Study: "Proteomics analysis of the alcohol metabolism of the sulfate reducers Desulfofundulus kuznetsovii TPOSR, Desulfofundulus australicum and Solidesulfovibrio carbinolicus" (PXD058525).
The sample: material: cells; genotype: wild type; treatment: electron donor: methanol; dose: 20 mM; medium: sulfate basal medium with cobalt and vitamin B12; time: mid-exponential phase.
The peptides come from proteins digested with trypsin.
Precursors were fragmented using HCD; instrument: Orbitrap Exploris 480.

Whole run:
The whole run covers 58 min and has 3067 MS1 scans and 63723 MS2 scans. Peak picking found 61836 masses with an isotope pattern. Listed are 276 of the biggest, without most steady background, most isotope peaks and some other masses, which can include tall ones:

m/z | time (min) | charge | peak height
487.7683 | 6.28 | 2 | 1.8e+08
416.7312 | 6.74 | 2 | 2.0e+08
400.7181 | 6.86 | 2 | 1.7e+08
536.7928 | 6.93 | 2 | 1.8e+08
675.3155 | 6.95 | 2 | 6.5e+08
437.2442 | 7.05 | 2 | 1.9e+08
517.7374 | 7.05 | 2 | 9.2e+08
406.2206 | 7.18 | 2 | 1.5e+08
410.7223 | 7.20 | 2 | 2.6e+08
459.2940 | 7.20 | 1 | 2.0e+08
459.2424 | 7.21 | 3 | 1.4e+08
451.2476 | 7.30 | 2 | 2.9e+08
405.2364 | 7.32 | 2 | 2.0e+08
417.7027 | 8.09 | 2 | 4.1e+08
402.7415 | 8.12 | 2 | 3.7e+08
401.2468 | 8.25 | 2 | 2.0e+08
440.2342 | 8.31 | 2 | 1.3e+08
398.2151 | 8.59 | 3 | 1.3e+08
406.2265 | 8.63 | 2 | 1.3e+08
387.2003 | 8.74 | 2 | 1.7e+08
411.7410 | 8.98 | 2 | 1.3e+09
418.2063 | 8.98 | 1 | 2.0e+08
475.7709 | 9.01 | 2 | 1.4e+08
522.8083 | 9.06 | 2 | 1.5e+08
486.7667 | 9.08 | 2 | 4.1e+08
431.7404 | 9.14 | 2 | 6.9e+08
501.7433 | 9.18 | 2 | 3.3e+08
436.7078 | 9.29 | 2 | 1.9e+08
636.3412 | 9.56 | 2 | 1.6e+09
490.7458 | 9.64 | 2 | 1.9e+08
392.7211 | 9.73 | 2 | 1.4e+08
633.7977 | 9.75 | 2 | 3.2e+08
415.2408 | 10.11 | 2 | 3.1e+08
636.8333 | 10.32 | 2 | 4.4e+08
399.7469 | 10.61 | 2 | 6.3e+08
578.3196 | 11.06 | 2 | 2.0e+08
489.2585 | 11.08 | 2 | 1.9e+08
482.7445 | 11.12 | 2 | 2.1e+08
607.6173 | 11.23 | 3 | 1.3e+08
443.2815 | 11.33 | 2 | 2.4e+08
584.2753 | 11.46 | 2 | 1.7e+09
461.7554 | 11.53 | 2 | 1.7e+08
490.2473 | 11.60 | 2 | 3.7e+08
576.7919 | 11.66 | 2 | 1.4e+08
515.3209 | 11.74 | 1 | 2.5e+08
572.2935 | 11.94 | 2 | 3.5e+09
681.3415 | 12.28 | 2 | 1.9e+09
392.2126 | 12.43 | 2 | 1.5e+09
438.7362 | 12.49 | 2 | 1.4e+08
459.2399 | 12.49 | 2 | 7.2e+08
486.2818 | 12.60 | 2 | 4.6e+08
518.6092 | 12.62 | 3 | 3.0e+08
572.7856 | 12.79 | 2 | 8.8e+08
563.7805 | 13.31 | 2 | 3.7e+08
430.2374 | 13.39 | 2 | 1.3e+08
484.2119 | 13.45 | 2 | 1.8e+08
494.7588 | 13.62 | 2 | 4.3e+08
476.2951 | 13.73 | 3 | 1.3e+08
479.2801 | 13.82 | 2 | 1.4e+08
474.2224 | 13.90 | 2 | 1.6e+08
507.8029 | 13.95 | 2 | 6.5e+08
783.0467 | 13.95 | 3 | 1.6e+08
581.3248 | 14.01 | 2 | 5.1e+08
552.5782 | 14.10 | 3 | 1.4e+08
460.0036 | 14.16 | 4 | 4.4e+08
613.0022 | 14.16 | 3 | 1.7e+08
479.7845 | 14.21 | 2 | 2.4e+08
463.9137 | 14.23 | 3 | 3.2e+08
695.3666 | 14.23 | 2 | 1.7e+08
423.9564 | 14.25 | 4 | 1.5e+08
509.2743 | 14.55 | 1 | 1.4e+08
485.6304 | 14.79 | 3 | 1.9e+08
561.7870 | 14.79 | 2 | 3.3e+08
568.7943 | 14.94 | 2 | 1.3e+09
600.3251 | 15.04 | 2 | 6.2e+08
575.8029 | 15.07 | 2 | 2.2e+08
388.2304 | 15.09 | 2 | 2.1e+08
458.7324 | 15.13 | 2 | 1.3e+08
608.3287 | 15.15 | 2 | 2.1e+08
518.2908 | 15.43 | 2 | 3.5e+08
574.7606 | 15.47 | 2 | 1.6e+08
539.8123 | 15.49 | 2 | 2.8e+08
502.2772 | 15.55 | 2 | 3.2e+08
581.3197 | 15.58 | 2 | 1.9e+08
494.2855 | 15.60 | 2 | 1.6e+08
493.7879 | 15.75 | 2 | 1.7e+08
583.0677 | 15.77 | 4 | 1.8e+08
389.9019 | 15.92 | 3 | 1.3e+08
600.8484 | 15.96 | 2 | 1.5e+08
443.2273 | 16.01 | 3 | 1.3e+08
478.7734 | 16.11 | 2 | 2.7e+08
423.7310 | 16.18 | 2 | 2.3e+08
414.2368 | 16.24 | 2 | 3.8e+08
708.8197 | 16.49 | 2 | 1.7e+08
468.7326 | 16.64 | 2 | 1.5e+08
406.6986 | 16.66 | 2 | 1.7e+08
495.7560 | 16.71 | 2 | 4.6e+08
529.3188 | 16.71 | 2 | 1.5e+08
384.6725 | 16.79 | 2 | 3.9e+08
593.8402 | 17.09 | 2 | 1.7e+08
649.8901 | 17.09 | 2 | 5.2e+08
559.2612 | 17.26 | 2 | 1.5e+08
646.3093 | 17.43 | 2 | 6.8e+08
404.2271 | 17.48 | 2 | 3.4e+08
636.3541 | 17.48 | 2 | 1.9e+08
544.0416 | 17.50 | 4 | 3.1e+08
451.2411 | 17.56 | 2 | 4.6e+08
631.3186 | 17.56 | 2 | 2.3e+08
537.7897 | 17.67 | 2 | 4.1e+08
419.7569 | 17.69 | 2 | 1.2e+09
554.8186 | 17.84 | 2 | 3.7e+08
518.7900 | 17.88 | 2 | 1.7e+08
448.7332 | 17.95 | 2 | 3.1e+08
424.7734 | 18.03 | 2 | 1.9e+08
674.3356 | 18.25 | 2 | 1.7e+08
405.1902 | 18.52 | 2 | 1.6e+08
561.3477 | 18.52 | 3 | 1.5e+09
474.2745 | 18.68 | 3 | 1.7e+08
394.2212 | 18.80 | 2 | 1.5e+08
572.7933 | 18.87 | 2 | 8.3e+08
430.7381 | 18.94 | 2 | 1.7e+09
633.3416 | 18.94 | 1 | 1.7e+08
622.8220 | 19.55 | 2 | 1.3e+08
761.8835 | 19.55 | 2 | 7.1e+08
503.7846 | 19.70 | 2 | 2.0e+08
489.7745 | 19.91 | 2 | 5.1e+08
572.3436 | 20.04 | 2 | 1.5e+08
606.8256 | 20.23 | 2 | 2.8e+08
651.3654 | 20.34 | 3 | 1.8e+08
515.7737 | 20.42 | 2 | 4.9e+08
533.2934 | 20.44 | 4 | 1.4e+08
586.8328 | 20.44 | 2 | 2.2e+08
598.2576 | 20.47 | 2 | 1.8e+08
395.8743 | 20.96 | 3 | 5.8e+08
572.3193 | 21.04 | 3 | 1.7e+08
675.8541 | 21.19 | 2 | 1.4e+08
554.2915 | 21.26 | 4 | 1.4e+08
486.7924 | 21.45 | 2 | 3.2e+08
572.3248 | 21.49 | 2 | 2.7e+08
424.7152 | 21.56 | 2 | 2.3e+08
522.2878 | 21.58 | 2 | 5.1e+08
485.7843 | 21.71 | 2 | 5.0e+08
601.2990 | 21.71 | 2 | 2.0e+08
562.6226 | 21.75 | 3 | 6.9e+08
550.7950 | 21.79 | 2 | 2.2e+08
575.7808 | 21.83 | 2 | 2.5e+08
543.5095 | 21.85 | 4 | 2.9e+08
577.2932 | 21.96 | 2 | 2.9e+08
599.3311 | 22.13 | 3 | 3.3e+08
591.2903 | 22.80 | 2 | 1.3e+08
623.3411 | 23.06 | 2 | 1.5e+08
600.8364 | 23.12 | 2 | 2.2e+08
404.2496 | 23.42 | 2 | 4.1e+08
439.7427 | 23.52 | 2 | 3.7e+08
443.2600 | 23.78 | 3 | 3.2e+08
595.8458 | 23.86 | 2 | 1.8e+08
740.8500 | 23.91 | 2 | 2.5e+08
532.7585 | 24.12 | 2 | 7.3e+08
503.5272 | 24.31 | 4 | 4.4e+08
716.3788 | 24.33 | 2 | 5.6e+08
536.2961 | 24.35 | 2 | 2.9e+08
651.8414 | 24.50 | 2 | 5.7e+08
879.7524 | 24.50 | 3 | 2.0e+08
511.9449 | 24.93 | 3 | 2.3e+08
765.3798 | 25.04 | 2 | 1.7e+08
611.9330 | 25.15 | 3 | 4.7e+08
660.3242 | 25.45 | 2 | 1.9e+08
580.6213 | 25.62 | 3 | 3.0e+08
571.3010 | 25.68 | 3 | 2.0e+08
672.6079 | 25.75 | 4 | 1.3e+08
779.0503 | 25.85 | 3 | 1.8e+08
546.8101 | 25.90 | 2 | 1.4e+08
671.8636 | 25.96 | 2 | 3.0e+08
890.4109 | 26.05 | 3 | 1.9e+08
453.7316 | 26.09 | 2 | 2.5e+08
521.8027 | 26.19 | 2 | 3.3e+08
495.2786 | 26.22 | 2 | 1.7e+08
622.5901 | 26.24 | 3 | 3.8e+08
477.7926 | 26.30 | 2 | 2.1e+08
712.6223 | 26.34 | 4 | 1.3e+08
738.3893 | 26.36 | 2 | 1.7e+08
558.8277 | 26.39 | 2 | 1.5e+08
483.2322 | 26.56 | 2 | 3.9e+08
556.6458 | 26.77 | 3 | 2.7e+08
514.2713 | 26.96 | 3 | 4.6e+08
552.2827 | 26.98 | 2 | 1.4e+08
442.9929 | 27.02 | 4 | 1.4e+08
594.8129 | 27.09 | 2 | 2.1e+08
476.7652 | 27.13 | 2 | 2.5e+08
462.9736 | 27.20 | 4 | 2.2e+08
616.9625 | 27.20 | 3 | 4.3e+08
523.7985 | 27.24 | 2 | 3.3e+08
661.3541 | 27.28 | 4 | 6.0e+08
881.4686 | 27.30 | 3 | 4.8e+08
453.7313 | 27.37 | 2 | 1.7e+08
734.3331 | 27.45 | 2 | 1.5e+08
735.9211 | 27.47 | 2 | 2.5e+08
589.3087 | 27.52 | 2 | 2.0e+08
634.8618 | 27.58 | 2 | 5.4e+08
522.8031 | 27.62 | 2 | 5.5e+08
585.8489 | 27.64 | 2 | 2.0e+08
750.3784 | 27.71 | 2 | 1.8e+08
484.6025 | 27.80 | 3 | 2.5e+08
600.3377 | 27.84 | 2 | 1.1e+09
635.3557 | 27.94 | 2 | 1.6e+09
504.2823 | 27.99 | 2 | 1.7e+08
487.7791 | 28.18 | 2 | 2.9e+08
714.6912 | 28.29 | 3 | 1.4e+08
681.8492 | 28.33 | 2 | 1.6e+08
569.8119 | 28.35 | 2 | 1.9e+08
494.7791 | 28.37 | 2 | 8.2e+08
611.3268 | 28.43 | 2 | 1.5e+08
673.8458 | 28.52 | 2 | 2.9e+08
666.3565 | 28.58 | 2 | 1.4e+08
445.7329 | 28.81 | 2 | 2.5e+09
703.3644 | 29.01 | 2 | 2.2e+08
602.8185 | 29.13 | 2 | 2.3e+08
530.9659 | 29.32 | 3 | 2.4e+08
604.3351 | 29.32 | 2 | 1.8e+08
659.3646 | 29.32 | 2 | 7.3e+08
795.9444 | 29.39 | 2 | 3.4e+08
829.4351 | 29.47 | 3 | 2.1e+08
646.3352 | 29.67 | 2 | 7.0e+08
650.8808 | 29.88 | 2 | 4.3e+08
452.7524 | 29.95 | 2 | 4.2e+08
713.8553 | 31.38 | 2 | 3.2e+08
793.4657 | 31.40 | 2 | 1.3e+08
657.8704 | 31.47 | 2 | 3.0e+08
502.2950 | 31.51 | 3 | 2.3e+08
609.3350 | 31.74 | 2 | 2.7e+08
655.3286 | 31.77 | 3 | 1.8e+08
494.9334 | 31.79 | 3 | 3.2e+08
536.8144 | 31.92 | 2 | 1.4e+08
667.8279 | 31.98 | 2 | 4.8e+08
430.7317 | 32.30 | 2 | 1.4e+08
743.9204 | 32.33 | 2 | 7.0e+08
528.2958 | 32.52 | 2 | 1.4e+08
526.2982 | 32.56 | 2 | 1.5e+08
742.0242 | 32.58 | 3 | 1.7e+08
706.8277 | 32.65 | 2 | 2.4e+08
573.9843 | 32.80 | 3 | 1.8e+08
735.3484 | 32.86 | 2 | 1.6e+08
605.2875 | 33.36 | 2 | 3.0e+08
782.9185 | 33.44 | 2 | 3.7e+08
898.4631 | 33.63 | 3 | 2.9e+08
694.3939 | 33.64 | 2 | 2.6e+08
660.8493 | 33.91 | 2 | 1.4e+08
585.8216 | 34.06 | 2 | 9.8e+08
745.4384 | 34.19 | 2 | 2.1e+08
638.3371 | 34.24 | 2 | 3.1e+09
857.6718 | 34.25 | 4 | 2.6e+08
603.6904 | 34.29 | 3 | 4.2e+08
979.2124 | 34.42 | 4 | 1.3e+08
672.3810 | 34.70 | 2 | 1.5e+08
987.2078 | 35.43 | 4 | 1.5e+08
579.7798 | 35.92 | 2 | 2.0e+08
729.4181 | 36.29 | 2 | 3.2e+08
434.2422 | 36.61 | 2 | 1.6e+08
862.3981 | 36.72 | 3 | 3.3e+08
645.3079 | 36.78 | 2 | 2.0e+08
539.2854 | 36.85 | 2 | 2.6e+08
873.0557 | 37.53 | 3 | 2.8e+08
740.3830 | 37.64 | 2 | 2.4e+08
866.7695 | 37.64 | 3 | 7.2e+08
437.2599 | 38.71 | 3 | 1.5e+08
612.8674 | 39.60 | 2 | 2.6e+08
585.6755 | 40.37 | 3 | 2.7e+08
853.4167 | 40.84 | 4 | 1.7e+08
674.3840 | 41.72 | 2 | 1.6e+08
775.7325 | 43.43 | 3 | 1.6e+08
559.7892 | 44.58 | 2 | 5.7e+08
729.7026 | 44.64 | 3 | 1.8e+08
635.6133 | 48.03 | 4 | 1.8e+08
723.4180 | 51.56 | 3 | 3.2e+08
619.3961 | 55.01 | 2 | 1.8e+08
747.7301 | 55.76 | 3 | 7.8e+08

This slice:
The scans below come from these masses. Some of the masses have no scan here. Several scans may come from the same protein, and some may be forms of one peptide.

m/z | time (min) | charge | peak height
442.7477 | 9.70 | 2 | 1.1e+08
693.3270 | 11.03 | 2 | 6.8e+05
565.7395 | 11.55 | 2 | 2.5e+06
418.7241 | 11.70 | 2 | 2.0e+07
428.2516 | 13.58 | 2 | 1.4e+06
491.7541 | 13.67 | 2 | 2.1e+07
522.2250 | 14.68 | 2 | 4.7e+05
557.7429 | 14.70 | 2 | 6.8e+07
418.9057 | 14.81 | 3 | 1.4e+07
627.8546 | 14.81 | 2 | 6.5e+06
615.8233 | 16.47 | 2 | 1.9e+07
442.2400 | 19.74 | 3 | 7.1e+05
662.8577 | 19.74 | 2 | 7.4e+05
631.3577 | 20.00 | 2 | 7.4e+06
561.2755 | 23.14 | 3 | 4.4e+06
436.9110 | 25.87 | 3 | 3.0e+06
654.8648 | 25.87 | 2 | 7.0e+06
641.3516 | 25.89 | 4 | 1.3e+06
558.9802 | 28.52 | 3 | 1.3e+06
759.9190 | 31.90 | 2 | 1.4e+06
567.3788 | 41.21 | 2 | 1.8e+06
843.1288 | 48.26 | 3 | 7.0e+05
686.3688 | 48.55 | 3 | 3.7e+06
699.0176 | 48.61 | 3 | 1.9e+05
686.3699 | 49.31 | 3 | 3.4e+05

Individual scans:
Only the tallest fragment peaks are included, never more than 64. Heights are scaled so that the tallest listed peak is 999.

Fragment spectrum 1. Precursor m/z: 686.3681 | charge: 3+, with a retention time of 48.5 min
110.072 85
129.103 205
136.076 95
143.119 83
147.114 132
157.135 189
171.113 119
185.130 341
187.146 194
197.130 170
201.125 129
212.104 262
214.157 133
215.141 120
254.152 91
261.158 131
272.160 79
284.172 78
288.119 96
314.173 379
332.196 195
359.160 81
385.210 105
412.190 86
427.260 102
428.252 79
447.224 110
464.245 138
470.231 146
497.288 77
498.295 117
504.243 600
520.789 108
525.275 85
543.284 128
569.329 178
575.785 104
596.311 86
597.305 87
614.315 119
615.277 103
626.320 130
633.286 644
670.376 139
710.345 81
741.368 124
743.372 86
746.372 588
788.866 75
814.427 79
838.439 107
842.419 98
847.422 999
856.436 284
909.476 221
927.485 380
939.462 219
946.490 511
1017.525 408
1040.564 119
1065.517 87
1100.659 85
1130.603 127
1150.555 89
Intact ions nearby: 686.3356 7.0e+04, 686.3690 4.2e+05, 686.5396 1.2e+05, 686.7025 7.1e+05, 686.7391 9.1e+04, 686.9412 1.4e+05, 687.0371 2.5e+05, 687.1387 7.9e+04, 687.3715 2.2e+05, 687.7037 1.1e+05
Matched peaks: y1 +K = 147.11, y2 +N = 261.16, y3 +A = 332.20, y4 +D = 447.22, y5 +G = 504.24, y6 +E = 633.29, y7 +L = 746.37, y8 +T = 847.42, y9 +V = 946.49, y10 +A = 1017.53, y11 +L = 1130.60, b2 +LA = 185.13, b3 +E = 314.17, b4 +L = 427.26, b5 +A = 498.30, b6 +A = 569.33, b7 +T = 670.38, b9 +AD = 856.44, b10 +A = 927.49, b11 +L = 1040.56, y1-H2O = 129.10, y6-H2O = 615.28, b9-H2O = 838.44, b10-H2O = 909.48, a2 = 157.14, internal AV-CO = 143.12, internal AV = 171.11, internal TL-CO = 187.15, internal TL-H2O = 197.13, internal VT = 201.13, internal TL = 215.14, internal AVT-H2O = 254.15, internal AVT = 272.16, internal TAD = 288.12, internal ATAD = 359.16, internal AELA = 385.21
Proposed peptides:
1) LAELAATADALAVTLEGDANK (confidence 99%)
From: Uncharacterized protein (C3Y92_18260, A0A4P6HQT2, Solidesulfovibrio carbinolicus)

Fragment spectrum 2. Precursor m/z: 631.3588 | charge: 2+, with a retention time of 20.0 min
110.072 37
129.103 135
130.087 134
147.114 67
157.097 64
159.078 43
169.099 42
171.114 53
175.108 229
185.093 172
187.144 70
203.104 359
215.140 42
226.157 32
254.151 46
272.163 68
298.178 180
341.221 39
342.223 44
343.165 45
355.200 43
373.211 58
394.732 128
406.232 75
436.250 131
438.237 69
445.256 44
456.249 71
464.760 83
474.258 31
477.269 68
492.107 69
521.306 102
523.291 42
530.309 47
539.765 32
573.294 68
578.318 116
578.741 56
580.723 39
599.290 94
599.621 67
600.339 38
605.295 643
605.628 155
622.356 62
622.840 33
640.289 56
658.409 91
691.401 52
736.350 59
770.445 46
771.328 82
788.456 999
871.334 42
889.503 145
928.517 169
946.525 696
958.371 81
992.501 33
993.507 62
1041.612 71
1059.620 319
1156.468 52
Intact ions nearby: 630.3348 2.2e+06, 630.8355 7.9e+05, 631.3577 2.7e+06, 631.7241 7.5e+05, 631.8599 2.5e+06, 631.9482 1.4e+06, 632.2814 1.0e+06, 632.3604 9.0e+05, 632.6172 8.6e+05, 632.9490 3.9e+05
Matched peaks: y1 +K = 147.11, y4 +SAT = 406.23, y5 +A = 477.27, y6 +T = 578.32, y7 +L = 691.40, y8 +P = 788.46, y8²⁺ = 394.73, y9 +T = 889.50, y9²⁺ = 445.26, y10 +G = 946.53, y11 +I = 1059.62, y11²⁺ = 530.31, b2 +TT = 203.10, b4 +IG = 373.21, b5 +T = 474.26, y1-H2O = 129.10, y1-NH3 = 130.09, y8-H2O = 770.45, y9-H2O²⁺ = 436.25, y10-H2O = 928.52, y10-H2O²⁺ = 464.76, y11-H2O²⁺ = 521.31, b2-H2O = 185.09, b3-H2O = 298.18, b4-H2O = 355.20, b5-H2O = 456.25, a2 = 175.11, p-H2O²⁺ = 622.36, p-NH3²⁺ = 622.84, internal GT = 159.08, internal IG = 171.11, internal TI-CO = 187.14, internal TI = 215.14, internal TIG-H2O = 254.15, internal TIG = 272.16
Proposed peptides:
1) TTIGTPLTASATK (confidence 99%)
From: Formate-dependent phosphoribosylglycinamide formyltransferase (purT, A0A4P6HHF1, Solidesulfovibrio carbinolicus)

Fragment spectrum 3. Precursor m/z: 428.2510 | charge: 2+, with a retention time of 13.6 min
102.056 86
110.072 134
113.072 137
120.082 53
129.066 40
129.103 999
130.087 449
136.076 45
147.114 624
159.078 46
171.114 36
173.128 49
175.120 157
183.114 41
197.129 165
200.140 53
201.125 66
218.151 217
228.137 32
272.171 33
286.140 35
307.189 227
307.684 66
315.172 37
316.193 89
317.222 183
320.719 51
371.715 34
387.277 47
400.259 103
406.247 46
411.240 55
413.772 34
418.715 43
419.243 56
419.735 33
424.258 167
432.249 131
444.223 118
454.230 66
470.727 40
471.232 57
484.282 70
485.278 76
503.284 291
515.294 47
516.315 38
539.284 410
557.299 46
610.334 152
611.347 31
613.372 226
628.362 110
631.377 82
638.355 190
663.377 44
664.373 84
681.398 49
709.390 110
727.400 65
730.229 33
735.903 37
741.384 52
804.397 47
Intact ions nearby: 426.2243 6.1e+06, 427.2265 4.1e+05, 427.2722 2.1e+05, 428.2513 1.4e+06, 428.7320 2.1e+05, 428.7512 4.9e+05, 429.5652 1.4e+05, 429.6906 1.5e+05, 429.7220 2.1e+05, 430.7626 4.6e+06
Matched peaks: y1 +K = 147.11, y2 +A = 218.15, y3 +V = 317.22, y4 +D = 432.25, y5 +A = 503.28, y6 +K = 631.38, y6²⁺ = 316.19, b4 = 424.26, b5 +D = 539.28, b6 +V = 638.36, b7 +A = 709.39, y1-H2O = 129.10, y1-NH3 = 130.09, y2-H2O = 200.14, y2-NH3 = 201.13, y5-H2O = 485.28, y6-H2O = 613.37, y6-H2O²⁺ = 307.19, y6-NH3²⁺ = 307.68, b4-H2O = 406.25, a2 = 197.13, a7 = 681.40, p-H2O²⁺ = 419.24, p-NH3²⁺ = 419.74, internal VA = 171.11, internal ADV = 286.14
Proposed peptides:
1) [Gln->pyro-Glu]-QLKADVAK (confidence 99%)
From: Uncharacterized protein (C3Y92_18260, A0A4P6HQT2, Solidesulfovibrio carbinolicus)

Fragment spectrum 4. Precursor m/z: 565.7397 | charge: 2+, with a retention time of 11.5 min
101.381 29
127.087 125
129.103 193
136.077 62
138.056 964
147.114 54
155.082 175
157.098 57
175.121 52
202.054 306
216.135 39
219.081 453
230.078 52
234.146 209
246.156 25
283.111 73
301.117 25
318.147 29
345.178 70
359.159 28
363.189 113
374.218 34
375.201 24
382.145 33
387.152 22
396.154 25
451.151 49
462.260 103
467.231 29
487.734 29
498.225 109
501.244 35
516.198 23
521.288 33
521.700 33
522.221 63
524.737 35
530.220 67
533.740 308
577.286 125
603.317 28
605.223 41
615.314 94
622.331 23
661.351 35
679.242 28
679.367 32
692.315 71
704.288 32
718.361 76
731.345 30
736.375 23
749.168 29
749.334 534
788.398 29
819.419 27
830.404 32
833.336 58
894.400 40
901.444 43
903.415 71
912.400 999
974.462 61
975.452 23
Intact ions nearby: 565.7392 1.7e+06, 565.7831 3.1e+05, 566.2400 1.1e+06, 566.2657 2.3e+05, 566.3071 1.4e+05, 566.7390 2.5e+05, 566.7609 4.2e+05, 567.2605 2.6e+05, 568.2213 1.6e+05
Matched peaks: y1 +K = 147.11, y2 +S = 234.15, y3 +E = 363.19, y4 +V = 462.26, y5 +D = 577.29, y6 +D = 692.32, y7 +G = 749.33, y8 +Y = 912.40, y9²⁺ +M[Oxidation] = 530.22, b2 +AM[Oxidation] = 219.08, b3 +Y = 382.15, y1-H2O = 129.10, y2-H2O = 216.14, y3-H2O = 345.18, y9-CH4SO²⁺ = 498.23, b2-CH4SO = 155.08, b3-CH4SO = 318.15, b6-CH4SO = 605.22, b7-CH4SO = 704.29, b8-CH4SO = 833.34, p-CH4SO²⁺ = 533.74, internal GDDV = 387.15, internal YGDD = 451.15, imm Y = 136.08
Proposed peptides:
1) AM[Oxidation]YGDDVESK (confidence 99%)
From: Uncharacterized protein (C3Y92_18260, A0A4P6HQT2, Solidesulfovibrio carbinolicus)

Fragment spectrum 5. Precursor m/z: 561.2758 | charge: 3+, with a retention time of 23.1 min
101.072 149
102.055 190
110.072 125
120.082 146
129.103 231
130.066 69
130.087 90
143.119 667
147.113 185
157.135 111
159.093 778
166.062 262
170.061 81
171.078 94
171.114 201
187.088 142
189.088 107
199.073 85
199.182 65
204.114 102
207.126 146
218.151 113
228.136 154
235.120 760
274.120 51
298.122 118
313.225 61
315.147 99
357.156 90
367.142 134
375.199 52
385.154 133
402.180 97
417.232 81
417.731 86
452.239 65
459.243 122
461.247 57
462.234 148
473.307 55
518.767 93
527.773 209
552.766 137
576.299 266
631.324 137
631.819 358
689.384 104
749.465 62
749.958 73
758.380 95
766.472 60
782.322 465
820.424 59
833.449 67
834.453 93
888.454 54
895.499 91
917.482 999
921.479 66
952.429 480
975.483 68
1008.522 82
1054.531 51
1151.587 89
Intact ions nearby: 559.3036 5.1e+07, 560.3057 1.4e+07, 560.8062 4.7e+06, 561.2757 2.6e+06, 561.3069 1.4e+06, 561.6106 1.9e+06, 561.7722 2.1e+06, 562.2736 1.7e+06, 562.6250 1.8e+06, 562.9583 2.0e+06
Matched peaks: y1 +K = 147.11, y2 +A = 218.15, y5 +AAL = 473.31, y7 +SE = 689.38, y8 +M = 820.42, y9 +P = 917.48, y9²⁺ = 459.24, y10 +H = 1054.53, y10²⁺ = 527.77, y11 +P = 1151.59, y11²⁺ = 576.30, y1-H2O = 129.10, y1-NH3 = 130.09, y3-H2O = 313.23, y10-H2O²⁺ = 518.77, y12-H2O²⁺ = 631.32, y12-NH3²⁺ = 631.82, b2-H2O = 199.07, b3-H2O = 385.15, a1 = 102.06, a2 = 189.09, internal PH-CO = 207.13, internal PH = 235.12, internal SW = 274.12, internal WQ = 315.15, internal SWQ = 402.18, imm Q = 101.07, imm H = 110.07, imm W = 159.09
Proposed peptides:
1) ESWQPHPMSEAALAK (confidence 99%)
From: Formate-dependent phosphoribosylglycinamide formyltransferase (purT, A0A4P6HHF1, Solidesulfovibrio carbinolicus)

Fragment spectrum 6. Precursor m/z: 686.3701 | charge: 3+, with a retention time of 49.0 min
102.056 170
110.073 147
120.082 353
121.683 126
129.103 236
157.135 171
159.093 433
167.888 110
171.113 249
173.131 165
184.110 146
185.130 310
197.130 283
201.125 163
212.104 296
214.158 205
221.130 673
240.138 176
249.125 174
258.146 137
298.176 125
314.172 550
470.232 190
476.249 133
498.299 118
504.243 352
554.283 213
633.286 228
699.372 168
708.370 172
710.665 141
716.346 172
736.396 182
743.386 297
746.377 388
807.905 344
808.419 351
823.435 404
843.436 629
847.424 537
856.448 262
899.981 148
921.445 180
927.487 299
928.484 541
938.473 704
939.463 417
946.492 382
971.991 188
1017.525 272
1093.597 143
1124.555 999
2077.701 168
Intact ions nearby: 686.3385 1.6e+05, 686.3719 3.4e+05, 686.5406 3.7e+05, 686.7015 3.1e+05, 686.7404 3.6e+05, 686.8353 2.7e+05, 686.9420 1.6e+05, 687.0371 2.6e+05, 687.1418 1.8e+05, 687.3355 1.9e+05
The same precursor as scan 1. Recurring here: that scan's b9, b10, y5, y6, y7, y8, y9 and y10.
Matched peaks: y5 = 504.24, y6 +E = 633.29, y7 +L = 746.38, y8 +T = 847.42, y9 +V = 946.49, y10 +A = 1017.53, b2 +LA = 185.13, b3 +E = 314.17, b5 +LA = 498.30, b9 = 856.45, b10 +A = 927.49, y1-H2O = 129.10, y9-H2O = 928.48, b12-H2O = 1093.60, a2 = 157.14, imm E = 102.06
Proposed peptides:
1) LAELAATADALAVTLEGDANK (confidence 99%)
From: Uncharacterized protein (C3Y92_18260, A0A4P6HQT2, Solidesulfovibrio carbinolicus)

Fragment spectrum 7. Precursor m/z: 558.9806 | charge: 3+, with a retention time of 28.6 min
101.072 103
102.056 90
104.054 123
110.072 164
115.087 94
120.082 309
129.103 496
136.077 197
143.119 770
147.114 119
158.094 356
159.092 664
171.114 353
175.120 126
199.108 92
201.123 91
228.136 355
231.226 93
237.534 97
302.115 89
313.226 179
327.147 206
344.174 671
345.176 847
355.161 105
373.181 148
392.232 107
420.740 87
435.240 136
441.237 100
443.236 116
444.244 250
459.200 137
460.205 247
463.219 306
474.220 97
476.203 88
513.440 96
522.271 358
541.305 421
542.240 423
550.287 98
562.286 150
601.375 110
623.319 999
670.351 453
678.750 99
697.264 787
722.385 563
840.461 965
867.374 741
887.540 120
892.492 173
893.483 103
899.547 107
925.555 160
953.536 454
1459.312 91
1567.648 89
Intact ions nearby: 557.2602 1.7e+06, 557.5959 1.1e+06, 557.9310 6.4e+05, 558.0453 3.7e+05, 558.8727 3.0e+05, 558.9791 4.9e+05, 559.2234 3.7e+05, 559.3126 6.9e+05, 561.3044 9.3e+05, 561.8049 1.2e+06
Matched peaks: y1 +R = 175.12, y3 +PY = 435.24, y4 +S = 522.27, y5 +T = 623.32, y6 +V = 722.39, y8 +GL = 892.49, b5 = 541.31, b6 +E = 670.35, b8 +LG = 840.46, b8²⁺ = 420.74, b9 +L = 953.54, y1-NH3 = 158.09, a9 = 925.56, imm E = 102.06, imm Y = 136.08
Proposed peptides:
1) RLAAEELGLVTSPYR (confidence 99%)
From: Formate-dependent phosphoribosylglycinamide formyltransferase (purT, A0A4P6HHF1, Solidesulfovibrio carbinolicus)

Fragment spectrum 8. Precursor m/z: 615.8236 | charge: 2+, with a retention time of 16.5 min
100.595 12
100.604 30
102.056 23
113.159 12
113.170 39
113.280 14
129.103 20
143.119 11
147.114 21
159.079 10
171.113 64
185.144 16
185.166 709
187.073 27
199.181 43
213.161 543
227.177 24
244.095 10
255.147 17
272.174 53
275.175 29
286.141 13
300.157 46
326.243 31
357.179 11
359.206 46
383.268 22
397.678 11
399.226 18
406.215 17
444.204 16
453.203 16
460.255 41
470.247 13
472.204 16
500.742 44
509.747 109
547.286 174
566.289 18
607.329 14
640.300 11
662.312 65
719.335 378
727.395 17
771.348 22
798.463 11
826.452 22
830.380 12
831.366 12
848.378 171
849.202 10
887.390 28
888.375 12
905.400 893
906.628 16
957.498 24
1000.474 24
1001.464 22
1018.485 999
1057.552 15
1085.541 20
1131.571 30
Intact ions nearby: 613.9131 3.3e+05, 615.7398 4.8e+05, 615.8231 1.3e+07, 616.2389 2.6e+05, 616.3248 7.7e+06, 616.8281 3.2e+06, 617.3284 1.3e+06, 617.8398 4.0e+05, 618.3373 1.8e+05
Matched peaks: y2 +PR = 272.17, y3 +S = 359.21, y4 +T = 460.26, y5 +S = 547.29, y6 +D = 662.31, y7 +G = 719.34, y8 +E = 848.38, y9 +G = 905.40, y9²⁺ = 453.20, y10 +L = 1018.49, y10²⁺ = 509.75, y11 +I = 1131.57, y11²⁺ = 566.29, b2 +VI = 213.16, b3 +L = 326.24, b4 +G = 383.27, y2-NH3 = 255.15, y9-H2O = 887.39, y9-NH3 = 888.38, y10-H2O = 1000.47, y10-NH3 = 1001.46, y10-H2O²⁺ = 500.74, a2 = 185.17, internal LG-CO = 143.12, internal LG = 171.11, internal GE = 187.07, internal IL-CO = 199.18, internal IL = 227.18, internal GEG = 244.10, internal TSP = 286.14, internal LGE = 300.16, internal LGEG = 357.18, imm E = 102.06
Proposed peptides:
1) VILGEGDSTSPR (confidence 99%)
From: Formate-dependent phosphoribosylglycinamide formyltransferase (purT, A0A4P6HHF1, Solidesulfovibrio carbinolicus)
Another precursor seems to contribute: SAGRGGLGAVMGAK, 2+, precursor 616.34. Ions: y1 = 147.11, b2 = 159.08, y3 = 275.18, y4 = 406.22, b10 = 826.45, b11 = 957.50

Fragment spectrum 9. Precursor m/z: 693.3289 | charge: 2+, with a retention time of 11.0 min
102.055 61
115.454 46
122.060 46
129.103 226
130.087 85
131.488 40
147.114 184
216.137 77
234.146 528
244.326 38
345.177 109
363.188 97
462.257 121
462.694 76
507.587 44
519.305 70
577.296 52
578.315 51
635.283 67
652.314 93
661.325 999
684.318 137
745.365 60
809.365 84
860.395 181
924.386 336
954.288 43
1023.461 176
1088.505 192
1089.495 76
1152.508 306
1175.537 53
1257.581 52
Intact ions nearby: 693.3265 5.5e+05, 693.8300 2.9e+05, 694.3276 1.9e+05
Compared with scan 4, the neutral mass is about 255.18 Da heavier. Recurring here: that scan's y1, y2, y3 and y4.
Matched peaks: y1 +K = 147.11, y2 +S = 234.15, y3 +E = 363.19, y4 +V = 462.26, b7 = 809.37, b8 +D = 924.39, b8²⁺ = 462.69, b9 +V = 1023.46, b10 +E = 1152.51, y1-H2O = 129.10, y1-NH3 = 130.09, y2-H2O = 216.14, y3-H2O = 345.18, y11-NH3²⁺ = 635.28, b7-CH4SO = 745.37, b8-CH4SO = 860.40, b10-CH4SO = 1088.51, b11-CH4SO = 1175.54, p-CH4SO²⁺ = 661.33, p-H2O²⁺ = 684.32, imm E = 102.06
Proposed peptides:
1) VRAM[Oxidation]YGDDVESK (confidence 90%)
From: Uncharacterized protein (C3Y92_18260, A0A4P6HQT2, Solidesulfovibrio carbinolicus)

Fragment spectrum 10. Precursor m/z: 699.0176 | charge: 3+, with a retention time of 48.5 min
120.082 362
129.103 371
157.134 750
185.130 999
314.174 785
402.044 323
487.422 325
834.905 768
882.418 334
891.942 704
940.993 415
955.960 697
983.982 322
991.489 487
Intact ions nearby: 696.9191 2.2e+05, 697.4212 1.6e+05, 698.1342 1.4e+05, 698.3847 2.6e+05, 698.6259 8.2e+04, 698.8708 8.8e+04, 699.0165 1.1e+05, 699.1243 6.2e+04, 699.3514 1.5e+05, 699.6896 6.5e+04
Matched peaks: nothing assigned
Proposed peptides: unknown

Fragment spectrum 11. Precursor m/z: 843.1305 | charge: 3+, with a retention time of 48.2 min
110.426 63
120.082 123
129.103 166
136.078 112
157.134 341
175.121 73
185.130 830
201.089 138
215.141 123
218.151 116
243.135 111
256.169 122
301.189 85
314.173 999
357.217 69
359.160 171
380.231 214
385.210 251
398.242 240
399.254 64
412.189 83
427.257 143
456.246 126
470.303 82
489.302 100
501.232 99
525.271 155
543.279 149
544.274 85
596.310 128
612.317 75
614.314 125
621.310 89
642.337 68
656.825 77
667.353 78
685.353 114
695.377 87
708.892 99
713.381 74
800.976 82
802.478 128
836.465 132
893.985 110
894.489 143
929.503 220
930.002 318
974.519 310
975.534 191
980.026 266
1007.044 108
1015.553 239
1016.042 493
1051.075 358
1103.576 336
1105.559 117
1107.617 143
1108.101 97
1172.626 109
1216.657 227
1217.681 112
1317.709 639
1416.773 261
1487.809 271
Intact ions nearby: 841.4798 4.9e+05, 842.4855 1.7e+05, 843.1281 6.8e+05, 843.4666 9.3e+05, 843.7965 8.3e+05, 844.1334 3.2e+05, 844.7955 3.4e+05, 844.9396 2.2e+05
Relative to scan 6, this peptide measures about 470.28 Da heavier. Recurring here: that scan's b2 and b3. Shifted by that mass: scan 6's y5 to 974.52 (y10 here), y6 to 1103.58 (y11 here), y7 to 1216.66 (y12 here), y8 to 1317.71 (y13 here), y9 to 1416.77 (y14 here).
Matched peaks: y2 +AK = 218.15, y5 +ASL = 489.30, y8 +ANK = 802.48, y10 +GD = 974.52, y11 +E = 1103.58, y12 +L = 1216.66, y13 +T = 1317.71, y14 +V = 1416.77, y14²⁺ = 708.89, y15 +A = 1487.81, y17²⁺ +AL = 836.47, y18²⁺ +D = 893.99, y19²⁺ +A = 929.50, y20²⁺ +T = 980.03, y21²⁺ +A = 1015.55, y22²⁺ +A = 1051.08, y23²⁺ +L = 1107.62, b2 +LA = 185.13, b3 +E = 314.17, b4 +L = 427.26, y1-H2O = 129.10, y7-H2O²⁺ = 357.22, y11-H2O²⁺ = 543.28, y21-NH3²⁺ = 1007.04, a2 = 157.13, internal AE = 201.09, internal TL = 215.14, internal EL = 243.14, internal LAA = 256.17, internal ATAD = 359.16, internal AELA = 385.21, y18²⁺ iso1 = 894.49, y19²⁺ iso1 = 930.00
Proposed peptides:
1) LAELAATADALAVTLEGDANKASLAK (confidence 99%)
From: Uncharacterized protein (C3Y92_18260, A0A4P6HQT2, Solidesulfovibrio carbinolicus)

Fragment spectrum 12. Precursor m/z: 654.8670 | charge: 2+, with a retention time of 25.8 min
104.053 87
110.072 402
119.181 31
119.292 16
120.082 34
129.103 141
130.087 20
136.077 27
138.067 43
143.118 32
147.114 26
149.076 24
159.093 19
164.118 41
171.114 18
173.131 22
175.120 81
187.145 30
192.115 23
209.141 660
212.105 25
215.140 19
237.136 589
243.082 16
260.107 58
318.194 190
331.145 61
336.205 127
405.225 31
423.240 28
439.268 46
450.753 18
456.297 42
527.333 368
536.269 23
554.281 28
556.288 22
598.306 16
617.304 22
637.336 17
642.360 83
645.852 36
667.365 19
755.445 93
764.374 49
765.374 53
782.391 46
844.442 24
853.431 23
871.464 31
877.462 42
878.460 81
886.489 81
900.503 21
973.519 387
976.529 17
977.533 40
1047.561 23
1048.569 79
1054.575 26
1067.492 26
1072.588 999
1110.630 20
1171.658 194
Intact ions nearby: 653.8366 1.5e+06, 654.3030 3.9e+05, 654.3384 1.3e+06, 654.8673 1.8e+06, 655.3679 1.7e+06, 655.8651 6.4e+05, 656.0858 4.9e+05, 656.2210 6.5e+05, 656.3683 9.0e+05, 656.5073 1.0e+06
Matched peaks: y1 +R = 175.12, y4 +PAL = 456.30, y5 +A = 527.33, y6 +D = 642.36, y7 +L = 755.45, y8 +M = 886.49, y9 +S = 973.52, y10 +V = 1072.59, y11 +V = 1171.66, b2 +HV = 237.14, b3 +V = 336.21, b4 +S = 423.24, b5 +M = 554.28, b6 +L = 667.37, b7 +D = 782.39, b8 +A = 853.43, y4-NH3 = 439.27, y10-H2O = 1054.58, b3-H2O = 318.19, b4-H2O = 405.23, b5-H2O = 536.27, b7-H2O = 764.37, a2 = 209.14, p-H2O²⁺ = 645.85, imm M = 104.05, imm H = 110.07
Proposed peptides:
1) HVVSMLDAPALR (confidence 90%)
From: Formate-dependent phosphoribosylglycinamide formyltransferase (purT, A0A4P6HHF1, Solidesulfovibrio carbinolicus)

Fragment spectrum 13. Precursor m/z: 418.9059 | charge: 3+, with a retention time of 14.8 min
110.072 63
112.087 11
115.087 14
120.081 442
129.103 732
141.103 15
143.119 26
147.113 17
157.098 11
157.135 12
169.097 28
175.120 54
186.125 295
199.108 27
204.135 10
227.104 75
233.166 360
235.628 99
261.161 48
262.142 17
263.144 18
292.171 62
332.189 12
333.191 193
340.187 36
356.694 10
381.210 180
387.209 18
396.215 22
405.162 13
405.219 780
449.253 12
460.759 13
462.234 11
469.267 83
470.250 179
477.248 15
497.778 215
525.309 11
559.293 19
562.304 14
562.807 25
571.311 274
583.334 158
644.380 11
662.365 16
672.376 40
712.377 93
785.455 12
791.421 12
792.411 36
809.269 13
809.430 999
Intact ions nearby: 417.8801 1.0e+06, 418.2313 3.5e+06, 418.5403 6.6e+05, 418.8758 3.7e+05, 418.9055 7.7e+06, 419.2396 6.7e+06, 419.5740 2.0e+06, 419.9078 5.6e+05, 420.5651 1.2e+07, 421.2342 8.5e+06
Matched peaks: y1 +R = 175.12, y3 +GT = 333.19, y4 +H = 470.25, y4²⁺ = 235.63, y5 +L = 583.33, y5²⁺ = 292.17, y6 +E = 712.38, y6²⁺ = 356.69, y7 +P = 809.43, y7²⁺ = 405.22, y8²⁺ +K = 469.27, y9²⁺ +G = 497.78, y9³⁺ = 332.19, y10²⁺ +F = 571.31, y10³⁺ = 381.21, b2 +LF = 261.16, b6 = 672.38, b7 +L = 785.46, y7-H2O = 791.42, y7-NH3 = 792.41, y7-H2O²⁺ = 396.22, y10-H2O²⁺ = 562.30, a2 = 233.17, a6 = 644.38, internal GK = 186.13, internal PE-CO = 199.11, internal PE = 227.10, internal PEL = 340.19, internal PELH = 477.25, imm H = 110.07, imm R-NH3 = 112.09, imm F = 120.08
Proposed peptides:
1) LFGKPELHGTR (confidence 99%)
From: Formate-dependent phosphoribosylglycinamide formyltransferase (purT, A0A4P6HHF1, Solidesulfovibrio carbinolicus)

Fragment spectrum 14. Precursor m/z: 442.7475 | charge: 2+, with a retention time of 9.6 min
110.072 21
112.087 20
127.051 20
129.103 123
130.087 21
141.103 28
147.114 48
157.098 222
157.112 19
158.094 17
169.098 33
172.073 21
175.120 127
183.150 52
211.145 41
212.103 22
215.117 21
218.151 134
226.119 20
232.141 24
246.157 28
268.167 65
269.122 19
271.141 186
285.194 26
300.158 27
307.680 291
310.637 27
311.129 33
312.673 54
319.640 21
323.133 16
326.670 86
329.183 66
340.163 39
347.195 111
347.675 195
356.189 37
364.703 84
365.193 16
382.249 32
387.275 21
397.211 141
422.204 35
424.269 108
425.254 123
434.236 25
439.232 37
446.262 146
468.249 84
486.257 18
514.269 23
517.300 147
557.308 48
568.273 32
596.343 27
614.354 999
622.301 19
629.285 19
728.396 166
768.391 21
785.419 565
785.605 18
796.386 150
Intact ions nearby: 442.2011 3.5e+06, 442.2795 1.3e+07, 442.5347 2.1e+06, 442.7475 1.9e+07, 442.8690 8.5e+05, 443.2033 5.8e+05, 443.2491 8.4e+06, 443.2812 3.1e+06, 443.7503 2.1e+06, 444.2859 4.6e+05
Matched peaks: y1 +K = 147.11, y2 +A = 218.15, y3 +E = 347.20, y4 +V = 446.26, y5 +A = 517.30, y6 +P = 614.35, y6²⁺ = 307.68, y7 +N = 728.40, y7²⁺ = 364.70, y8 +G = 785.42, b2 +VG = 157.10, b3 +N = 271.14, b5 +PA = 439.23, y1-NH3 = 130.09, y3-H2O = 329.18, y6-H2O = 596.34, y7-NH3²⁺ = 356.19, y8-NH3 = 768.39, b5-NH3 = 422.20, a2 = 129.10, p-NH3²⁺ = 434.24, internal PA-CO = 141.10, internal PA = 169.10, internal GN = 172.07, internal NP = 212.10, internal PAV = 268.17, internal AVE = 300.16, internal GNPA = 340.16, internal PAVE = 397.21, internal PAVEA = 468.25
Proposed peptides:
1) VGNPAVEAK (confidence 99%)
From: Uncharacterized protein (C3Y92_18260, A0A4P6HQT2, Solidesulfovibrio carbinolicus)

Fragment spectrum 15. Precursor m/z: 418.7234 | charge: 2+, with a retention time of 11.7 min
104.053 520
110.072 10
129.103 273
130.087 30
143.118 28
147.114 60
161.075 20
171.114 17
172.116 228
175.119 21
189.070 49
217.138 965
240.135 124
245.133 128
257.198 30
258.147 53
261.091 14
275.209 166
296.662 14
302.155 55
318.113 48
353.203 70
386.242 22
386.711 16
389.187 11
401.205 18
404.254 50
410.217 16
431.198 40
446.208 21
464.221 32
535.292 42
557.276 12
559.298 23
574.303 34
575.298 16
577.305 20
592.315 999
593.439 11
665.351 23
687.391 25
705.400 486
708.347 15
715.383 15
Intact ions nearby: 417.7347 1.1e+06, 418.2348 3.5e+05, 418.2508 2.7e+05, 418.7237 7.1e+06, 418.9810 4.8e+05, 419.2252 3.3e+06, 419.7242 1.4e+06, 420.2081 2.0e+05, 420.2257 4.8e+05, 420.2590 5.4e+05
Matched peaks: y1 +K = 147.11, y2 +K = 275.21, y3 +E = 404.25, y4 +M = 535.29, y5 +G = 592.32, y5²⁺ = 296.66, y6 +L = 705.40, y6²⁺ = 353.20, b2 +ML = 245.13, b3 +G = 302.16, y1-H2O = 129.10, y1-NH3 = 130.09, y2-H2O = 257.20, y3-H2O = 386.24, y5-H2O = 574.30, y6-H2O = 687.39, a2 = 217.14, internal LG-CO = 143.12, internal GM-CO = 161.08, internal LG = 171.11, internal GM = 189.07, internal EK-H2O = 240.14, internal EK = 258.15, internal ME = 261.09, internal GME = 318.11, internal MEK = 389.19, internal LGME = 431.20, internal GMEK = 446.21, imm M = 104.05
Proposed peptides:
1) MLGMEKK (confidence 99%)
From: Uncharacterized protein (C3Y92_18260, A0A4P6HQT2, Solidesulfovibrio carbinolicus)

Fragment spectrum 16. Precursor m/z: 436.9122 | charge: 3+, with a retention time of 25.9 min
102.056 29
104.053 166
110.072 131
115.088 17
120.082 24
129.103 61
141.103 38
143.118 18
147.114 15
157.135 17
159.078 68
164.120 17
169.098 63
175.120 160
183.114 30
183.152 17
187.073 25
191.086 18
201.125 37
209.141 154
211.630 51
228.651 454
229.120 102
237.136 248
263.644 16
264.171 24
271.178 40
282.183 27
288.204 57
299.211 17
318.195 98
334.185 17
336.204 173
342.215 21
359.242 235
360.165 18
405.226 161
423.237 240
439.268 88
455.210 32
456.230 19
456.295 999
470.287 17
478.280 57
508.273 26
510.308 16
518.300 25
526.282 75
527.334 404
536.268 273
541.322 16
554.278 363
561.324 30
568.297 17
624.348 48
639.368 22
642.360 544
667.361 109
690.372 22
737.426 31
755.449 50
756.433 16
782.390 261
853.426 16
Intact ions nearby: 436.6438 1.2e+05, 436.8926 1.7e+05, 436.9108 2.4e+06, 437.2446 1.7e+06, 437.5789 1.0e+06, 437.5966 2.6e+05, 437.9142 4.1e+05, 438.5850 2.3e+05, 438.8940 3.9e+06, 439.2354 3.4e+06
The same neutral mass as scan 12, at another charge and at about the same time. Shared peaks include scan 12's b6, b7, b8, y1, y4, y5, y6 and y7.
Matched peaks: y1 +R = 175.12, y2 +L = 288.20, y3 +A = 359.24, y4 +P = 456.30, y4²⁺ = 228.65, y5 +A = 527.33, y5²⁺ = 264.17, y6 +D = 642.36, y7 +L = 755.45, b2 +HV = 237.14, b3 +V = 336.20, b4 +S = 423.24, b5 +M = 554.28, b6 +L = 667.36, b6²⁺ = 334.19, b7 +D = 782.39, b8 +A = 853.43, y2-NH3 = 271.18, y3-NH3 = 342.22, y4-NH3 = 439.27, y5-NH3 = 510.31, y6-H2O = 624.35, b3-H2O = 318.20, b4-H2O = 405.23, b5-H2O = 536.27, a2 = 209.14, a5 = 526.28, a6 = 639.37, internal AP-CO = 141.10, internal DA-CO = 159.08, internal AP = 169.10, internal DA = 187.07, internal LD-CO = 201.13, internal LD = 229.12, internal PAL = 282.18, imm M = 104.05, imm H = 110.07
Proposed peptides:
1) HVVSMLDAPALR (confidence 99%)
From: Formate-dependent phosphoribosylglycinamide formyltransferase (purT, A0A4P6HHF1, Solidesulfovibrio carbinolicus)

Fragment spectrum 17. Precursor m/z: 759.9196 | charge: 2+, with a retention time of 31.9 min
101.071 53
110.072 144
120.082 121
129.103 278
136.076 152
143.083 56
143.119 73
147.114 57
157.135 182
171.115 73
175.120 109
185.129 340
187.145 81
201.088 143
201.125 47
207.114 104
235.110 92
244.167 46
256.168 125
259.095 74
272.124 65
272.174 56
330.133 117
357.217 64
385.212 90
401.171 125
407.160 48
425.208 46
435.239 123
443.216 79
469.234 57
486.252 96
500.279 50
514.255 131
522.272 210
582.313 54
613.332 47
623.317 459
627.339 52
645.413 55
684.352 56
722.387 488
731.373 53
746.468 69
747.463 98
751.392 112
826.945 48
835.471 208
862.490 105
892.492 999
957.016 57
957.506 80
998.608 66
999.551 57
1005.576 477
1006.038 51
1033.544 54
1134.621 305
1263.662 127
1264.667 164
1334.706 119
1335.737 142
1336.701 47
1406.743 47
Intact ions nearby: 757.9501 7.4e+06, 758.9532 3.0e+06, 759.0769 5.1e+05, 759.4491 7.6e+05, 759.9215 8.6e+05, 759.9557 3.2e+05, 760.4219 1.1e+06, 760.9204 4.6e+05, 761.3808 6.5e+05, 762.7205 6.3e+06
Compared with scan 7, the neutral mass is about 156.10 Da lighter. The peaks in common include that scan's y1, y3, y4, y5, y6 and y8. Moved by the same mass: scan 7's b5 to 385.21 (b4 here), b6 to 514.26 (b5 here), b8 to 684.35 (b7 here).
Matched peaks: y1 +R = 175.12, y3 +PY = 435.24, y4 +S = 522.27, y5 +T = 623.32, y6 +V = 722.39, y7 +L = 835.47, y8 +G = 892.49, y9 +L = 1005.58, y10 +E = 1134.62, y11 +E = 1263.66, y12 +A = 1334.71, b2 +LA = 185.13, b3 +A = 256.17, b4 +E = 385.21, b5 +E = 514.26, b6 +L = 627.34, b7 +G = 684.35, a2 = 157.14, a4 = 357.22, p-NH3²⁺ = 751.39, internal AA = 143.08, internal LG-CO = 143.12, internal LG = 171.12, internal AE = 201.09, internal VT = 201.13, internal EE = 259.10, internal AAE = 272.12, internal AEE = 330.13, internal AAEE = 401.17, internal AEEL = 443.22, imm Y = 136.08, y11 iso1 = 1264.67
Proposed peptides:
1) LAAEELGLVTSPYR (confidence 99%)
From: Formate-dependent phosphoribosylglycinamide formyltransferase (purT, A0A4P6HHF1, Solidesulfovibrio carbinolicus)

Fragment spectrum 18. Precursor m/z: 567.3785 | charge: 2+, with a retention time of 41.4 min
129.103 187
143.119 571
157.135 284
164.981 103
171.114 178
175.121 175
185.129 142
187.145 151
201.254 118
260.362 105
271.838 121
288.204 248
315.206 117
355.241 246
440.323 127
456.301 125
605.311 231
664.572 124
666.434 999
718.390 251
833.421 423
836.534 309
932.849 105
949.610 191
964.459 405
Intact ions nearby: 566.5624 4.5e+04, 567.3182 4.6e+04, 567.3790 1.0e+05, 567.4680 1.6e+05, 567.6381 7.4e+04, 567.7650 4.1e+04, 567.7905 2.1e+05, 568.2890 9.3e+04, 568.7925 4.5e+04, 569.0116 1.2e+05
Matched peaks: y1 +R = 175.12, y2 +I = 288.20, y4 +PA = 456.30, y6 +PI = 666.43, y8 +GL = 836.53, y9 +L = 949.61, b2 +AI = 185.13, b4 +LG = 355.24, a2 = 157.14, internal LG-CO = 143.12, internal LG = 171.11
Proposed peptides:
1) AILGLPIPAIR (confidence 99%)
From: Formate-dependent phosphoribosylglycinamide formyltransferase (purT, A0A4P6HHF1, Solidesulfovibrio carbinolicus)

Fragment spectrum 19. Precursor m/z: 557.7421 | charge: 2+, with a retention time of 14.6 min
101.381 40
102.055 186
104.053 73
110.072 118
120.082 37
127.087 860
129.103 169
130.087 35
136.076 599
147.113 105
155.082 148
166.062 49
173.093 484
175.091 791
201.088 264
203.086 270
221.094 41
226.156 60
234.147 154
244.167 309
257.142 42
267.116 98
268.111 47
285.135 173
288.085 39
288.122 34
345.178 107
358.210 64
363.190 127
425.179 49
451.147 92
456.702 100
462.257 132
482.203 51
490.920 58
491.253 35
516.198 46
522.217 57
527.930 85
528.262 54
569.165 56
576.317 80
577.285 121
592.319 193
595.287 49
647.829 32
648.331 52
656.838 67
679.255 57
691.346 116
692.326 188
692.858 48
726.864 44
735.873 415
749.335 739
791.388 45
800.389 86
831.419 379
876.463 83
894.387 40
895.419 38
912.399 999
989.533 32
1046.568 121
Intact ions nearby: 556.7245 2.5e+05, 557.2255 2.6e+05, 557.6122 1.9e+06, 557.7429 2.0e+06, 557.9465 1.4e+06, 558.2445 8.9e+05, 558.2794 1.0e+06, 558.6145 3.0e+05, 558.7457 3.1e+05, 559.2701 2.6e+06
Compared with scan 4, this peptide measures about 16.00 Da lighter. Recurring here: scan 4's y1, y2, y3, y4, y5, y7 and y8. Moved by the same mass: scan 4's b2 to 203.09.
Matched peaks: y1 +K = 147.11, y2 +S = 234.15, y3 +E = 363.19, y4 +V = 462.26, y5 +D = 577.29, y7 +GD = 749.34, y8 +Y = 912.40, y8²⁺ = 456.70, b2 +AM = 203.09, y1-H2O = 129.10, y1-NH3 = 130.09, y3-H2O = 345.18, y8-H2O = 894.39, a2 = 175.09, internal YG = 221.09, internal GDD = 288.09, internal YGDD = 451.15, imm E = 102.06, imm M = 104.05, imm Y = 136.08
Proposed peptides:
1) AMYGDDVESK (confidence 99%)
From: Uncharacterized protein (C3Y92_18260, A0A4P6HQT2, Solidesulfovibrio carbinolicus)
Another precursor seems to contribute: AESAEHGLGKDAFNPK, 3+, precursor 557.61. Ions: b2 = 201.09, y2 = 244.17, b3 = 288.12, y3 = 358.21, y5 = 576.32, y6 = 691.35, y8 = 876.46, y10 = 1046.57

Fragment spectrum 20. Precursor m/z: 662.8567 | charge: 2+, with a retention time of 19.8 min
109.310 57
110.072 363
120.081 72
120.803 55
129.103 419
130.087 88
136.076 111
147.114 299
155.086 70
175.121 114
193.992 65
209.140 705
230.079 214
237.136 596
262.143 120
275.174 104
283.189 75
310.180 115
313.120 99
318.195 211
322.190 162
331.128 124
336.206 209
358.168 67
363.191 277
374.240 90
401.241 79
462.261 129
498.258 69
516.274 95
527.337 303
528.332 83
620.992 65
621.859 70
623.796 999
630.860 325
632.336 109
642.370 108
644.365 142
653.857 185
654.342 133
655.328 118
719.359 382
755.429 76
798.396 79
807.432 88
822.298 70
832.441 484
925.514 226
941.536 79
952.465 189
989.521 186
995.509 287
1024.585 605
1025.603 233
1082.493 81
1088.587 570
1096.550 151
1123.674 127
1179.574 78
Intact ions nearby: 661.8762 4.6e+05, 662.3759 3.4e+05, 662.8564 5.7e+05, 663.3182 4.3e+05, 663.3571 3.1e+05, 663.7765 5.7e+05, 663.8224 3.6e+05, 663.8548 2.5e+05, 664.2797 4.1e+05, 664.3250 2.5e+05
Compared with scan 12, this peptide measures about 15.98 Da heavier. The peaks in common include scan 12's b2, b3, y1, y5 and y6. Shifted by that mass: that scan's y9 to 989.52, y10 to 1088.59.
Matched peaks: y1 +R = 175.12, y5 = 527.34, y6 +D = 642.37, y9 +SM[Oxidation]L = 989.52, y10 +V = 1088.59, b2 +HV = 237.14, b3 +V = 336.21, b7 = 798.40, y10-CH4SO = 1024.59, b3-H2O = 318.20, a2 = 209.14, p-CH4SO²⁺ = 630.86, p-H2O²⁺ = 653.86, p-NH3²⁺ = 654.34, imm H = 110.07
Proposed peptides:
1) HVVSM[Oxidation]LDAPALR (confidence 99%)
From: Formate-dependent phosphoribosylglycinamide formyltransferase (purT, A0A4P6HHF1, Solidesulfovibrio carbinolicus)

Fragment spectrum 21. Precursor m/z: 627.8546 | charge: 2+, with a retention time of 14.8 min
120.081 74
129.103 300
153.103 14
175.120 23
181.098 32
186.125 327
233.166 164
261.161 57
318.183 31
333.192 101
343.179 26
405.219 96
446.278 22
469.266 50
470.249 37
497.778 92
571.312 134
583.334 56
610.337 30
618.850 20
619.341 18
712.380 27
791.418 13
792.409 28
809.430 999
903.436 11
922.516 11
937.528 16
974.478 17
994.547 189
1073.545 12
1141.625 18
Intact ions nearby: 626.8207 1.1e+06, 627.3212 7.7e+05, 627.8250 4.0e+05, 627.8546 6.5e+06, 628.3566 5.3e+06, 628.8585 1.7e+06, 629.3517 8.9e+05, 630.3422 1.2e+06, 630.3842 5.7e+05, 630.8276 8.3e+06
The same neutral mass as scan 13, in a different charge state and at about the same time. Recurring here: scan 13's y4, y5, y6, y7, y7²⁺, y8²⁺, y9²⁺ and y10²⁺.
Matched peaks: y1 +R = 175.12, y3 +GT = 333.19, y4 +H = 470.25, y5 +L = 583.33, y6 +E = 712.38, y7 +P = 809.43, y7²⁺ = 405.22, y8 +K = 937.53, y8²⁺ = 469.27, y9 +G = 994.55, y9²⁺ = 497.78, y10 +F = 1141.63, y10²⁺ = 571.31, b2 +LF = 261.16, b3 +G = 318.18, b4 +K = 446.28, b8 = 922.52, y7-H2O = 791.42, y7-NH3 = 792.41, a2 = 233.17, p-H2O²⁺ = 618.85, p-NH3²⁺ = 619.34, internal GK = 186.13, imm F = 120.08
Proposed peptides:
1) LFGKPELHGTR (confidence 99%)
From: Formate-dependent phosphoribosylglycinamide formyltransferase (purT, A0A4P6HHF1, Solidesulfovibrio carbinolicus)

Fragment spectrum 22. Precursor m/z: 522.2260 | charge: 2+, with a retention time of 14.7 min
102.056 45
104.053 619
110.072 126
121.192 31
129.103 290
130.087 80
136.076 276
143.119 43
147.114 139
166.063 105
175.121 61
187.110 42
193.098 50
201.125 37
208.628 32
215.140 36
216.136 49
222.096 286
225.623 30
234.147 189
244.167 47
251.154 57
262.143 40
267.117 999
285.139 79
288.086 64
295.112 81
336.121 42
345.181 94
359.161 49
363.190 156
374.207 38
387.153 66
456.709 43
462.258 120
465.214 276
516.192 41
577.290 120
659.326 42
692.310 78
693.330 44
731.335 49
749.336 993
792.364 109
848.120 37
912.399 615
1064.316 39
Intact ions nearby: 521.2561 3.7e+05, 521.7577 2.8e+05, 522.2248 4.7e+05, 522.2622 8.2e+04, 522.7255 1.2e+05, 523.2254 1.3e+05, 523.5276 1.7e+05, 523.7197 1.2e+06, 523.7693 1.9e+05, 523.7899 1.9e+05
Compared with scan 19, this peptide measures about 71.03 Da lighter. The two peak together, so the shorter may have broken off the longer in the ion source. Shared peaks include scan 19's y1, y2, y3, y4, y5, y7, y8 and y8²⁺.
Matched peaks: y1 +K = 147.11, y2 +S = 234.15, y3 +E = 363.19, y4 +V = 462.26, y5 +D = 577.29, y6 +D = 692.31, y7 +G = 749.34, y8 +Y = 912.40, y8²⁺ = 456.71, b2 +MY = 295.11, y1-H2O = 129.10, y1-NH3 = 130.09, y2-H2O = 216.14, y3-H2O = 345.18, y7-H2O = 731.34, a2 = 267.12, internal GDD = 288.09, internal YGD = 336.12, internal GDDV = 387.15, imm E = 102.06, imm M = 104.05, imm Y = 136.08
Proposed peptides:
1) MYGDDVESK (confidence 99%)
From: Uncharacterized protein (C3Y92_18260, A0A4P6HQT2, Solidesulfovibrio carbinolicus)

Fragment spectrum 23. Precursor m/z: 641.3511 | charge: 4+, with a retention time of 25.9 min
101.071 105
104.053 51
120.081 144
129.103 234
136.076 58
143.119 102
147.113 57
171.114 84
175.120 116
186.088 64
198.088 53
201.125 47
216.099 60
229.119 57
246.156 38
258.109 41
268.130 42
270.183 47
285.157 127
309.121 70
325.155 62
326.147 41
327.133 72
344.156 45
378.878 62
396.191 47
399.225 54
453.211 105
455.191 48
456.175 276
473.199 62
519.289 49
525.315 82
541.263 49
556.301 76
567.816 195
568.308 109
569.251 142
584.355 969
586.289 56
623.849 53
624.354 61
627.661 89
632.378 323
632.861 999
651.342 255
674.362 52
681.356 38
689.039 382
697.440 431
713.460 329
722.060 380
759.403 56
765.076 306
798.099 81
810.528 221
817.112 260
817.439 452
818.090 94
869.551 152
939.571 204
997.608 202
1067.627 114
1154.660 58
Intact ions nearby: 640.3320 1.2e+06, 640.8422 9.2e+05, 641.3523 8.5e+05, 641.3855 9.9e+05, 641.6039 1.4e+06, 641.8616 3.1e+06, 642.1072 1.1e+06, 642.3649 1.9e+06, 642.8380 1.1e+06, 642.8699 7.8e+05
Matched peaks: y1 +R = 175.12, y12²⁺ = 674.36, y14³⁺ +RY = 556.30, y16³⁺ +VD = 627.66, y17³⁺ +A = 651.34, y18³⁺ +I = 689.04, y19³⁺ +V = 722.06, y20³⁺ +E = 765.08, y21³⁺ +V = 798.10, y22³⁺ +G = 817.11, b2 +LG = 171.11, b3 +V = 270.18, b4 +E = 399.23, a2 = 143.12, imm Q = 101.07, imm M = 104.05, imm Y = 136.08, y22³⁺ iso1 = 817.44
Proposed peptides:
1) LGVEVIAVDRYPNAPAMQVAHRR (confidence 85%)
From: Formate-dependent phosphoribosylglycinamide formyltransferase (purT, A0A4P6HHF1, Solidesulfovibrio carbinolicus)
Another precursor seems to contribute: QSQEIIPQIAR, 2+, precursor 641.86. Ions: b2 = 216.10, y2 = 246.16, b4 = 473.20, y5 = 584.36, b5 = 586.29, y6 = 697.44, y7 = 810.53, y8 = 939.57, y9 = 1067.63, y10 = 1154.66

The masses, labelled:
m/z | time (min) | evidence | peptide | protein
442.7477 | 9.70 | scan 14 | VGNPAVEAK | Uncharacterized protein (A0A4P6HQT2)
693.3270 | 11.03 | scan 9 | VRAM[Oxidation]YGDDVESK | Uncharacterized protein (A0A4P6HQT2)
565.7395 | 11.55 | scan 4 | AM[Oxidation]YGDDVESK | Uncharacterized protein (A0A4P6HQT2)
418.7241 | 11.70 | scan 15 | MLGMEKK | Uncharacterized protein (A0A4P6HQT2)
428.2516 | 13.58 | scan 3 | [Gln->pyro-Glu]-QLKADVAK | Uncharacterized protein (A0A4P6HQT2)
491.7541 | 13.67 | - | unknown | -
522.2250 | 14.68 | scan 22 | MYGDDVESK | Uncharacterized protein (A0A4P6HQT2)
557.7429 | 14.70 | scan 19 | AMYGDDVESK | Uncharacterized protein (A0A4P6HQT2)
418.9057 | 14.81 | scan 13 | LFGKPELHGTR | purT
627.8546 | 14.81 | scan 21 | LFGKPELHGTR | purT
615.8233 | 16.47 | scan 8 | VILGEGDSTSPR | purT
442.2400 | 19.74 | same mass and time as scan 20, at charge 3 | HVVSM[Oxidation]LDAPALR | purT
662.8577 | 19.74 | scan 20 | HVVSM[Oxidation]LDAPALR | purT
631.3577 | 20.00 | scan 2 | TTIGTPLTASATK | purT
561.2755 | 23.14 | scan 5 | ESWQPHPMSEAALAK | purT
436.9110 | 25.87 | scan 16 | HVVSMLDAPALR | purT
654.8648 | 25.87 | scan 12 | HVVSMLDAPALR | purT
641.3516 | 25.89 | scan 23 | LGVEVIAVDRYPNAPAMQVAHRR | purT
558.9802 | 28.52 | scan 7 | RLAAEELGLVTSPYR | purT
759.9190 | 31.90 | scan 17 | LAAEELGLVTSPYR | purT
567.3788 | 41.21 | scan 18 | AILGLPIPAIR | purT
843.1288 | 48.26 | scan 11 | LAELAATADALAVTLEGDANKASLAK | Uncharacterized protein (A0A4P6HQT2)
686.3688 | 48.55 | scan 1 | LAELAATADALAVTLEGDANK | Uncharacterized protein (A0A4P6HQT2)
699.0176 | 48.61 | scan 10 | unknown | -
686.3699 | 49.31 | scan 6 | LAELAATADALAVTLEGDANK | Uncharacterized protein (A0A4P6HQT2)

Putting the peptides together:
- Scans 1, 3, 4, 6, 9, 11, 14, 15, 19 and 22: 8 peptides of Uncharacterized protein (C3Y92_18260, A0A4P6HQT2, Solidesulfovibrio carbinolicus). These scans cover residues 1-28, 99-124 and 131-138 of its 138 residues.
- Scans 2, 5, 7, 8, 12, 13, 16, 17, 18, 20, 21 and 23: 9 peptides of Formate-dependent phosphoribosylglycinamide formyltransferase (purT, A0A4P6HHF1, Solidesulfovibrio carbinolicus). These scans cover residues 2-14, 34-68, 119-133, 232-246, 306-316, 325-336 and 353-363 of its 393 residues.